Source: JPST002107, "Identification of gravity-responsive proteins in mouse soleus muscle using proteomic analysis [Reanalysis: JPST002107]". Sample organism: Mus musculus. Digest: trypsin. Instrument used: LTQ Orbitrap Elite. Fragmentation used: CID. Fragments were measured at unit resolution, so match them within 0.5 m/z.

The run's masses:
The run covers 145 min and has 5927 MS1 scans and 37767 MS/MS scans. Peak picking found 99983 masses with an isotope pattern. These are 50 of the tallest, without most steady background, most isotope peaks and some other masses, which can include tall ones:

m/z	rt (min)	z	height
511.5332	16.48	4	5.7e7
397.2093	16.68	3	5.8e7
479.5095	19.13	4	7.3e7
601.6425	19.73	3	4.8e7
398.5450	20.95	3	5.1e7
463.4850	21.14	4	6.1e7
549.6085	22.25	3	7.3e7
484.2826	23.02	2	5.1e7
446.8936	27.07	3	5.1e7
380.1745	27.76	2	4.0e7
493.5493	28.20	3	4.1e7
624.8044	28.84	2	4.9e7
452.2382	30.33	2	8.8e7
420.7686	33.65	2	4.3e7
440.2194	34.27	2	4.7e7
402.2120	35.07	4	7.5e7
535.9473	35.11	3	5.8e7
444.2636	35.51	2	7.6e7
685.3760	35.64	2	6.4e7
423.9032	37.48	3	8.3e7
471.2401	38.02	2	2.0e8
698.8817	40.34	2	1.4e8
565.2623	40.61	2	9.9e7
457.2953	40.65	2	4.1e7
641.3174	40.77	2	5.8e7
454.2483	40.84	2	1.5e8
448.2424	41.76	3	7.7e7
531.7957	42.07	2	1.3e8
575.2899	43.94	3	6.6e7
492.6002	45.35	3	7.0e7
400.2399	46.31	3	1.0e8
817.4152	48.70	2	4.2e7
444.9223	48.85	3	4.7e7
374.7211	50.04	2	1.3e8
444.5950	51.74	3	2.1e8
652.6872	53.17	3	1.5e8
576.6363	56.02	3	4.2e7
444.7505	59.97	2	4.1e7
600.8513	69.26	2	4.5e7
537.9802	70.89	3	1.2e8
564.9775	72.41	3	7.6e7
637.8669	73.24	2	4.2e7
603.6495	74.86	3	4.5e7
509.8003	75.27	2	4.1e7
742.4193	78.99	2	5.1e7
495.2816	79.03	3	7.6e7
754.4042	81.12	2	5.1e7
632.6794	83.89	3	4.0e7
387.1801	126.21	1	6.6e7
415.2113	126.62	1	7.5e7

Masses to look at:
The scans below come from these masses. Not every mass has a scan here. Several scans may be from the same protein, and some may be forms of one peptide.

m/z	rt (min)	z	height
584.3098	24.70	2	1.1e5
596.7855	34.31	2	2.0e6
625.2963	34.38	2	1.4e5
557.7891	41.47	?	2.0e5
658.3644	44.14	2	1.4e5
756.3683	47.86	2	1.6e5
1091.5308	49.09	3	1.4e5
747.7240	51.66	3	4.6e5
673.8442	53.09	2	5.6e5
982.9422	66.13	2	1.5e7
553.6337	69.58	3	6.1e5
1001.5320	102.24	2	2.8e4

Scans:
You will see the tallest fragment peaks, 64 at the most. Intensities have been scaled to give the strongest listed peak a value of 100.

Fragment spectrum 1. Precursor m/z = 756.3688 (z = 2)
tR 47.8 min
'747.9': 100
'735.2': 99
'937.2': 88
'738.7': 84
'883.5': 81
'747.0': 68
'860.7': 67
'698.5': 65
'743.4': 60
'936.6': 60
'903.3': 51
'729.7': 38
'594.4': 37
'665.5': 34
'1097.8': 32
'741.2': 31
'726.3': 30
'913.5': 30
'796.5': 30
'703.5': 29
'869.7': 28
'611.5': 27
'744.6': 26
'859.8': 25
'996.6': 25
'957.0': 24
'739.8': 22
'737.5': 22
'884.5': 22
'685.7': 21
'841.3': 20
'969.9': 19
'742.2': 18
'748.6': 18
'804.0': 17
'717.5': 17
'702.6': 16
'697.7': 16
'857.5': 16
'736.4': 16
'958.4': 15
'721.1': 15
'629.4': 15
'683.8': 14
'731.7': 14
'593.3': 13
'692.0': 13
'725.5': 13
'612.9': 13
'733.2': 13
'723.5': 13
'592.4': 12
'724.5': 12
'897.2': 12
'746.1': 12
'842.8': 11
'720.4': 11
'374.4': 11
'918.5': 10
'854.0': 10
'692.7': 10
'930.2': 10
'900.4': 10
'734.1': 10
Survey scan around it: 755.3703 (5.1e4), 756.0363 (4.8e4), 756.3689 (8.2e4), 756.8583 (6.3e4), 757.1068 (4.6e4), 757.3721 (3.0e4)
Assignments: -
Peptide call: no peptide assigned

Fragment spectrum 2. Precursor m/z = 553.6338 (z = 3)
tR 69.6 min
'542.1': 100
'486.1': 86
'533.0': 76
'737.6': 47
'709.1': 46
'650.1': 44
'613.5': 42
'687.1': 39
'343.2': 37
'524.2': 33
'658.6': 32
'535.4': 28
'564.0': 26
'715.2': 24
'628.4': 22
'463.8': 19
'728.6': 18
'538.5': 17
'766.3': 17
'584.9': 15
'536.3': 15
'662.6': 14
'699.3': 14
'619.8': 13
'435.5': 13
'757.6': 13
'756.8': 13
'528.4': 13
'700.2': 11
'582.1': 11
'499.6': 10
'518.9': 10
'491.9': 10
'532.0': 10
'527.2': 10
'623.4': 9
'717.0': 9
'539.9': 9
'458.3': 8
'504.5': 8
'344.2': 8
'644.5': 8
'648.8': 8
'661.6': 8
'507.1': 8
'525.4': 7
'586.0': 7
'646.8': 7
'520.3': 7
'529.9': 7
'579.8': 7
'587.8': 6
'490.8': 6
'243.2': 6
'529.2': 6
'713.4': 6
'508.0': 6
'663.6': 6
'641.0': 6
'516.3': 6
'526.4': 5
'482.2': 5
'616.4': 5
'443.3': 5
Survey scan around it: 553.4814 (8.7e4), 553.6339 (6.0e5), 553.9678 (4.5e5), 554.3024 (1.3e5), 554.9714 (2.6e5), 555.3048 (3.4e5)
Assignments:
| m/z | ion |
|---|---|
| 343.2 | y3+ +PAR |
| 458.3 | y4+ +D |
| 628.4 | y6+ +GL |
| 463.8 | y8++ +LK(cam) |
| 528.4 | y9++ +E |
| 564.0 | y10++ +A |
| 613.5 | y11++ +V |
| 687.1 | y12++ +F |
| 737.6 | y13++ +T |
| 658.6 | b12++ |
Peptide call: ANTFVAELK(cam)GLDPAR, probability 0.35; alternatively (cam)-ANTFVAELKGLDPAR, probability 0.15; alternatively ANTFVAE(cam)LKGLDPAR, probability 0.10
Too few site-determining ions to place the modification firmly.
From: Malate dehydrogenase, mitochondrial (Mdh2, P08249), if the peptide is right

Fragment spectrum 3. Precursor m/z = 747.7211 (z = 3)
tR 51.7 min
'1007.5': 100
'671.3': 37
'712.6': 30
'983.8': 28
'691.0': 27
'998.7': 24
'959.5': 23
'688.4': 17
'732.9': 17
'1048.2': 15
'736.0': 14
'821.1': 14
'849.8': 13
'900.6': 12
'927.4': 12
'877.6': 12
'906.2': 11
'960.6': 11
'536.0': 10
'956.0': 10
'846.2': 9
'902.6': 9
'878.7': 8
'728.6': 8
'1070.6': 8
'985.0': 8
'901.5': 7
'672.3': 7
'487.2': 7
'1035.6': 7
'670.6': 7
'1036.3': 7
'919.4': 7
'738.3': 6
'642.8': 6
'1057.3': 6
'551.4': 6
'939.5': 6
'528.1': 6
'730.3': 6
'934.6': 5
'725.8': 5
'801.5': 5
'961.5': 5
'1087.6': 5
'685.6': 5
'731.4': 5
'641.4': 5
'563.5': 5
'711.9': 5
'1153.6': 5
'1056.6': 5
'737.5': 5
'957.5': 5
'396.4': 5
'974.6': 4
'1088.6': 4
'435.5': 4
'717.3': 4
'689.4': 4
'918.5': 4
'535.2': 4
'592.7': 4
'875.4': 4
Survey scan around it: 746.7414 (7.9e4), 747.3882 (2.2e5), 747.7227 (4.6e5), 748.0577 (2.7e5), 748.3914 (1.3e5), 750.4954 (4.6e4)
Assignments:
| m/z | ion |
|---|---|
| 551.4 | y4+ |
| 688.4 | y5+ +H |
| 801.5 | y6+ +I |
| 902.6 | y7+ +T |
| 959.5 | y8+ +G |
| 1087.6 | y9+ +Q |
| 671.3 | y12++ +GPV |
| 728.6 | y13++ +D |
| 956.0 | y17++ |
| 1036.3 | y18++ +C(cam) |
| 846.2 | b16++ |
| 1048.2 | b19++ +FEQ |
| 1070.6 | y9-NH3+ |
| 689.4 | y5+ iso1 |
| 960.6 | y8+ iso1 |
| 1088.6 | y9+ iso1 |
Peptide call: AVC(cam)VLK(cm)GDGPVQGTIHFEQK, probability 0.35
From: Superoxide dismutase [Cu-Zn] (Sod1, P08228), if the peptide is right

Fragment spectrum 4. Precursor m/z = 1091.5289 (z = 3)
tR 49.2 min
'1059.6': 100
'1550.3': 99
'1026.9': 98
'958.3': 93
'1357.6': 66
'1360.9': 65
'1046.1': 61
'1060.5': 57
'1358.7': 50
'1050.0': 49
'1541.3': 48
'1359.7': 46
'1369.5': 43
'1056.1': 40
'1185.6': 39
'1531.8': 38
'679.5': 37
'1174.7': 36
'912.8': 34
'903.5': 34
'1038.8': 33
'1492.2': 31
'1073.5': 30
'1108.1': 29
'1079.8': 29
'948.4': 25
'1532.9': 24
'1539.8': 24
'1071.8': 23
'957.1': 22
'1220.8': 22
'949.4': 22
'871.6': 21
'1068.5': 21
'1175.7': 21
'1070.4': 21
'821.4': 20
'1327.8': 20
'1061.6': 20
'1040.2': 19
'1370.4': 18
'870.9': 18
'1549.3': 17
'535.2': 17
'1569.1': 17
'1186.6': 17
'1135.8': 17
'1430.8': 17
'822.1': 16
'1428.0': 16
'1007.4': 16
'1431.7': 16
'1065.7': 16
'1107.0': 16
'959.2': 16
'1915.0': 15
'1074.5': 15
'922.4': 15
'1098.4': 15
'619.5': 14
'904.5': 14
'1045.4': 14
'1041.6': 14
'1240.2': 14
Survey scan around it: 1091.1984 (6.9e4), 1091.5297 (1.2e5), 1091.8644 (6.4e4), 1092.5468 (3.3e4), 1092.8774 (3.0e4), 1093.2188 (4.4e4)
Assignments:
| m/z | ion |
|---|---|
| 619.5 | y5+ |
| 903.5 | y8+ +ANV |
| 1059.6 | y10+ +GV |
| 1174.7 | y11+ +D |
| 1359.7 | y13+ +GK |
| 1430.8 | y14+ +A |
| 1531.8 | y15+ +T |
| 1915.0 | y19+ |
| 958.3 | y19++ |
| 1240.2 | y24++ |
| 1369.5 | y26++ +EE |
| 1026.9 | y30+++ |
| 535.2 | b6+ |
| 1185.6 | b11+ |
| 1357.6 | b13+ +GD |
| 679.5 | b13++ |
| 821.4 | b16++ +LGN |
| 870.9 | b17++ +V |
| 957.1 | b19++ +TA |
| 1107.0 | b22++ +GKD |
| 1135.8 | b23++ +G |
| 1220.8 | b25++ +VA |
| 1492.2 | b30++ |
| 1549.3 | b31++ +D |
| 1068.5 | b10-H2O+ |
| 904.5 | y8+ iso1 |
| 1060.5 | y10+ iso1 |
| 1175.7 | y11+ iso1 |
| 1186.6 | b11+ iso1 |
| 1358.7 | b13+ iso1 |
| 1431.7 | y14+ iso1 |
| 1532.9 | y15+ iso1 |
Peptide call: HGGPADEERHVGDLGNVTAGKDGVANVSIEDR selected as M+1, probability 0.85
From: Superoxide dismutase [Cu-Zn] (Sod1, P08228)

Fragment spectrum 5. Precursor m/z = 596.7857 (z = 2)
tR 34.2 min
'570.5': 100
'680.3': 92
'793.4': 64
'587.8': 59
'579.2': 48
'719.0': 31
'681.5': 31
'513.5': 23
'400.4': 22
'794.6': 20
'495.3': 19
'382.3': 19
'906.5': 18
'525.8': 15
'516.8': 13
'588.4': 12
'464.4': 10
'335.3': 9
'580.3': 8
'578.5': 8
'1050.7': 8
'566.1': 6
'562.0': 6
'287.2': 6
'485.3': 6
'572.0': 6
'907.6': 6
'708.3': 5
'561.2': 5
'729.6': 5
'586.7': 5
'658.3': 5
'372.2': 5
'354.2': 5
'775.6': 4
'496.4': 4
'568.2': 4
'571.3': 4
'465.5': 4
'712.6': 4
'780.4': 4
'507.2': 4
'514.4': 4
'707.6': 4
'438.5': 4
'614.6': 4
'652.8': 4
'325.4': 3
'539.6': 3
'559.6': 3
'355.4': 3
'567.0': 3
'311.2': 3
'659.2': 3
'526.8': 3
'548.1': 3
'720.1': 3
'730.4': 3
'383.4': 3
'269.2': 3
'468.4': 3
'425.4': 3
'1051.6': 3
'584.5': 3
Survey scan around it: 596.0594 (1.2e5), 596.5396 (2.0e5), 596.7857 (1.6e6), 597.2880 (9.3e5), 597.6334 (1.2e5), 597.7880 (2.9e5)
Assignments:
| m/z | ion |
|---|---|
| 335.3 | y2+ +C(cam)R |
| 464.4 | y3+ +E |
| 579.2 | y4+ +D |
| 680.3 | y5+ +T |
| 793.4 | y6+ +L |
| 906.5 | y7+ +L |
| 1050.7 | y9+ +GS |
| 525.8 | y9++ |
| 287.2 | b4+ |
| 400.4 | b5+ +L |
| 513.5 | b6+ +L |
| 614.6 | b7+ +T |
| 729.6 | b8+ +D |
| 516.8 | y9-H2O++ |
| 269.2 | b4-H2O+ |
| 382.3 | b5-H2O+ |
| 495.3 | b6-H2O+ |
| 587.8 | parent-H2O++ |
| 383.4 | b5-H2O+ iso1 |
| 465.5 | y3+ iso1 |
| 496.4 | b6-H2O+ iso1 |
| 514.4 | b6+ iso1 |
| 580.3 | y4+ iso1 |
| 681.5 | y5+ iso1 |
| 730.4 | b8+ iso1 |
| 794.6 | y6+ iso1 |
| 907.6 | y7+ iso1 |
| 1051.6 | y9+ iso1 |
Peptide call: AAGSLLTDEC(cam)R, probability 0.99
From: ADP-ribose glycohydrolase MACROD1 (Macrod1, Q922B1)

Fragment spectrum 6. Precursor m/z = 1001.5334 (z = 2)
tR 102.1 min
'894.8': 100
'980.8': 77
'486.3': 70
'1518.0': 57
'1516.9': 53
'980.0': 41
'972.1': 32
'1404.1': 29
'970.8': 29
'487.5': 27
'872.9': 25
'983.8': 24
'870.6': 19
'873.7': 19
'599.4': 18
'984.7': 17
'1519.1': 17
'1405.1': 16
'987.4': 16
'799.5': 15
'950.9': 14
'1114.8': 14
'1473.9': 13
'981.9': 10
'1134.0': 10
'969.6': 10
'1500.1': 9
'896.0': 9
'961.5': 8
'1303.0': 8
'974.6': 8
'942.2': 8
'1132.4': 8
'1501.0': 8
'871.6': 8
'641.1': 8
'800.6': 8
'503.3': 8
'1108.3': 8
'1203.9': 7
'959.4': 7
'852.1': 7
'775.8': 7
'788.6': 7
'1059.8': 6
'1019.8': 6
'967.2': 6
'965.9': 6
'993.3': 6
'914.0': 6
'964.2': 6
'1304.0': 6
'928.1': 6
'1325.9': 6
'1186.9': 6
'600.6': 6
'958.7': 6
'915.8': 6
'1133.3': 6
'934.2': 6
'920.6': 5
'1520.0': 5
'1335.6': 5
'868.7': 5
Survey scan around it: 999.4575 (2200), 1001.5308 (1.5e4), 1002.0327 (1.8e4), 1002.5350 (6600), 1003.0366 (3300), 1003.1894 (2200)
Assignments:
| m/z | ion |
|---|---|
| 486.3 | y4+ |
| 599.4 | y5+ +I |
| 799.5 | y7+ +EA |
| 983.8 | y9+ +IA |
| 1114.8 | y10+ +M |
| 1203.9 | b10+ |
| 1516.9 | b13+ +EAI |
| 870.6 | y8+ or b7-H2O+ |
| 487.5 | y4+ iso1 |
| 600.6 | y5+ iso1 |
| 800.6 | y7+ iso1 |
| 984.7 | y9+ iso1 |
| 1518.0 | b13+ iso1 |
Peptide call: (carb)-ITPFEEKMIAEAIPELK, probability 0.55; alternatively ITPFEEK(carb)MIAEAIPELK, probability 0.20
Too few site-determining ions to place the modification firmly.
From: Malate dehydrogenase, mitochondrial (Mdh2, P08249), if the peptide is right

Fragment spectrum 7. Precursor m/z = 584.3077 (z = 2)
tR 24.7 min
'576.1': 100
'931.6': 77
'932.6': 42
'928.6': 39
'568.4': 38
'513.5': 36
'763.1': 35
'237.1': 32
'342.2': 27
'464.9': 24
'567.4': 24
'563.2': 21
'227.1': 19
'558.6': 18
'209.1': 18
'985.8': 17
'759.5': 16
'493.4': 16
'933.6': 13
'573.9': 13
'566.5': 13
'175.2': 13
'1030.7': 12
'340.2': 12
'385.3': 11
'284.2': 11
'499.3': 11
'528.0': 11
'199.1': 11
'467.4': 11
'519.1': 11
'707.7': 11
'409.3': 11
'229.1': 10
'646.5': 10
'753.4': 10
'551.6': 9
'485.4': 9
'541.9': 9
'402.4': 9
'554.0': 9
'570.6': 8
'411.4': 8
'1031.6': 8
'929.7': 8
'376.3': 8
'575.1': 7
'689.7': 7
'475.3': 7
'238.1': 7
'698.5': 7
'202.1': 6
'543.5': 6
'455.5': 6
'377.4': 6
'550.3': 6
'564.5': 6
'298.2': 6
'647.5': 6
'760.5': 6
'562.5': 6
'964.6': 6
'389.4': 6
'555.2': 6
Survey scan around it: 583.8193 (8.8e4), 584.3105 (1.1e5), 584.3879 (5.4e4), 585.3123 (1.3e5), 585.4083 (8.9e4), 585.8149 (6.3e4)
Assignments:
| m/z | ion |
|---|---|
| 376.3 | y4+ |
| 475.3 | y5+ +V |
| 646.5 | y7+ +GN |
| 759.5 | y8+ +L |
| 931.6 | y10+ +GD |
| 1030.7 | y11+ +V |
| 237.1 | b2+ +HV |
| 409.3 | b4+ +GD |
| 964.6 | b10+ |
| 209.1 | a2+ |
| 760.5 | y8+ iso1 |
| 932.6 | y10+ iso1 |
| 1031.6 | y11+ iso1 |
Peptide call: HVGDLGNVTAGK, probability 0.99
From: Superoxide dismutase [Cu-Zn] (Sod1, P08228)

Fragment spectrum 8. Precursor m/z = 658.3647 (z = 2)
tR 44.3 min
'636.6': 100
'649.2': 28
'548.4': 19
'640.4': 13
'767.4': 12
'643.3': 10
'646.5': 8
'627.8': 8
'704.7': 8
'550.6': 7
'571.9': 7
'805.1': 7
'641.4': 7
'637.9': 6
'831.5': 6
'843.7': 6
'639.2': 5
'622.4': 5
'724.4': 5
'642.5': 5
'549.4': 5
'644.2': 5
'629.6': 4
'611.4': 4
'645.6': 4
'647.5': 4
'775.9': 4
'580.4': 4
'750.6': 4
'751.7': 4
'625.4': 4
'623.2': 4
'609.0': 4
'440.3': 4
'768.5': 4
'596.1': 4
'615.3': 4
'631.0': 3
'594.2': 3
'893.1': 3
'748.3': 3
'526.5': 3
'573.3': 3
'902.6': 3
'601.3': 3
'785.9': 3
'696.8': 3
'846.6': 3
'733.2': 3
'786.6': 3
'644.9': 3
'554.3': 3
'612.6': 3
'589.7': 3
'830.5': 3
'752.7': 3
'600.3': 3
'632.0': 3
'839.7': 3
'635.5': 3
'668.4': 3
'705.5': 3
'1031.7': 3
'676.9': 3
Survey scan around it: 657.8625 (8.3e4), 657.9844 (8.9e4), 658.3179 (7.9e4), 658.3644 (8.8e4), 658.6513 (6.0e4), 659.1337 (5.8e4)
Assignments:
| m/z | ion |
|---|---|
| 831.5 | y8+ |
| 902.6 | y9+ +A |
| 643.3 | b6+ |
| 649.2 | parent-H2O++ |
| 644.2 | b6+ iso1 |
Peptide call: (carb)-IQEAGTEVVKAK, probability 0.40
From: Malate dehydrogenase, mitochondrial (Mdh2, P08249), if the peptide is right

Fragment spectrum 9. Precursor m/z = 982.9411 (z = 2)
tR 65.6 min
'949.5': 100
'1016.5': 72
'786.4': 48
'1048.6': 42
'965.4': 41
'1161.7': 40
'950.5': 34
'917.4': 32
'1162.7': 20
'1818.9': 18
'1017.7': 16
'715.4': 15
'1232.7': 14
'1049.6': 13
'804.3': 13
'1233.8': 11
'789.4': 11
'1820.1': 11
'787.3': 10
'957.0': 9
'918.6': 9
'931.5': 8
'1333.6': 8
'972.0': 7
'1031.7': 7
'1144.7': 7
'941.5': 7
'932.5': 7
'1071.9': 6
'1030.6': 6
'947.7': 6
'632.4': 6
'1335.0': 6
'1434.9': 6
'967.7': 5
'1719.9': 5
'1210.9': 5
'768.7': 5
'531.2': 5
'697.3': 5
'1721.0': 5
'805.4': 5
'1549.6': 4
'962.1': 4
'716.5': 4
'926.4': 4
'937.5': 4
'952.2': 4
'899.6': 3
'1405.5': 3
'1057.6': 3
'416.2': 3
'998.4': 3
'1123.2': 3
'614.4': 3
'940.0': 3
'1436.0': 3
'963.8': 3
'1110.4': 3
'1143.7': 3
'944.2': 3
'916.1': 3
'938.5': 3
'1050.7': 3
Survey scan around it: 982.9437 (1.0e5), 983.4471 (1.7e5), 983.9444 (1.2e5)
Assignments:
| m/z | ion |
|---|---|
| 804.3 | y7+ |
| 1016.5 | y9+ +PD |
| 917.4 | y16++ |
| 786.4 | b7+ |
| 949.5 | b8+ +Y |
| 1161.7 | b10+ +PD |
| 998.4 | y9-H2O+ |
| 931.5 | b8-H2O+ |
| 787.3 | b7+ iso1 |
| 805.4 | y7+ iso1 |
| 950.5 | b8+ iso1 |
| 1162.7 | b10+ iso1 |
Peptide call: MAHAMN(deam)EYPDSC(cam)AVLVR, probability 0.25
From: Methylthioribulose-1-phosphate dehydratase (Apip, Q9WVQ5), if the peptide is right

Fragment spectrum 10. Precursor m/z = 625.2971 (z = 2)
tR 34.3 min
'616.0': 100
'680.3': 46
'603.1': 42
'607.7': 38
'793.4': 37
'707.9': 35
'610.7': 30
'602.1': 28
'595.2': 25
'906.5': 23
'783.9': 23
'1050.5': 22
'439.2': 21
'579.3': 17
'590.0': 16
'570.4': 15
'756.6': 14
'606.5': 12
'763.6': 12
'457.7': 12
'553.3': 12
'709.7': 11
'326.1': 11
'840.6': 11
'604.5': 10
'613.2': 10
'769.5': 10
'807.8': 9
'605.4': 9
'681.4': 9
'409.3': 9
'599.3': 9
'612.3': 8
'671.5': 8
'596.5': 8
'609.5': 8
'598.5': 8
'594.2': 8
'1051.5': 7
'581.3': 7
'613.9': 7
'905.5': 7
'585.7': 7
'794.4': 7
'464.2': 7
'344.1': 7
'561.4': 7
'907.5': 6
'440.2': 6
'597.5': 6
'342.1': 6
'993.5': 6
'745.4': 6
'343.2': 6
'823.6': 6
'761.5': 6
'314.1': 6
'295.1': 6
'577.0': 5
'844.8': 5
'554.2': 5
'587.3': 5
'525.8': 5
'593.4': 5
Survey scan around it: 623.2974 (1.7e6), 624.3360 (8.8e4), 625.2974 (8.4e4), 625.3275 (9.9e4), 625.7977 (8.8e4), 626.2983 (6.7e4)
Relative to scan 5, this peptide measures about 57.02 Da heavier. Shared peaks include scan 5's y3+, y4+, y5+, y6+, y7+, y9+ and y9++. Moved by the same mass: scan 5's b4+ to 344.1, b6+ to 570.4, b7+ to 671.5.
Assignments:
| m/z | ion |
|---|---|
| 464.2 | y3+ +EC(cam)R |
| 579.3 | y4+ +D |
| 680.3 | y5+ +T |
| 793.4 | y6+ +L |
| 906.5 | y7+ +L |
| 993.5 | y8+ +S |
| 1050.5 | y9+ +G |
| 525.8 | y9++ |
| 344.1 | b4+ |
| 570.4 | b6+ +LL |
| 671.5 | b7+ +T |
| 326.1 | b4-H2O+ |
| 439.2 | b5-H2O+ |
| 616.0 | parent-H2O++ |
| 440.2 | b5-H2O+ iso1 |
| 681.4 | y5+ iso1 |
| 794.4 | y6+ iso1 |
| 907.5 | y7+ iso1 |
| 1051.5 | y9+ iso1 |
Peptide call: (cam)-AAGSLLTDEC(cam)R, probability 0.60
From: ADP-ribose glycohydrolase MACROD1 (Macrod1, Q922B1), if the peptide is right

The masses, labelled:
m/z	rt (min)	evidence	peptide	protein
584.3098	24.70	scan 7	HVGDLGNVTAGK	Sod1
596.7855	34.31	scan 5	AAGSLLTDEC(cam)R	Macrod1
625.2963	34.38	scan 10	(cam)-AAGSLLTDEC(cam)R (uncertain)	Macrod1, if the peptide is right
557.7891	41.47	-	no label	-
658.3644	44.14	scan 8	(carb)-IQEAGTEVVKAK (only a guess)	Mdh2, if the peptide is right
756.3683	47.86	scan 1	no label	-
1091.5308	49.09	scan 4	HGGPADEERHVGDLGNVTAGKDGVANVSIEDR selected as M+1	Sod1
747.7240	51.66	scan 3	AVC(cam)VLK(cm)GDGPVQGTIHFEQK (only a guess)	Sod1, if the peptide is right
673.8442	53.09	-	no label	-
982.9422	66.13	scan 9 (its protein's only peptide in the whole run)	MAHAMN(deam)EYPDSC(cam)AVLVR (only a guess)	Apip, if the peptide is right (rests on one peptide)
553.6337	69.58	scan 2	ANTFVAELK(cam)GLDPAR (only a guess)	Mdh2, if the peptide is right
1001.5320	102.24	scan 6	(carb)-ITPFEEKMIAEAIPELK (uncertain)	Mdh2, if the peptide is right

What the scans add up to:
- Scans 4 and 7: 2 peptides of Superoxide dismutase [Cu-Zn] (Sod1, P08228). These scans cover residues 72-103 of its 154 residues. Scan 3 may belong here too.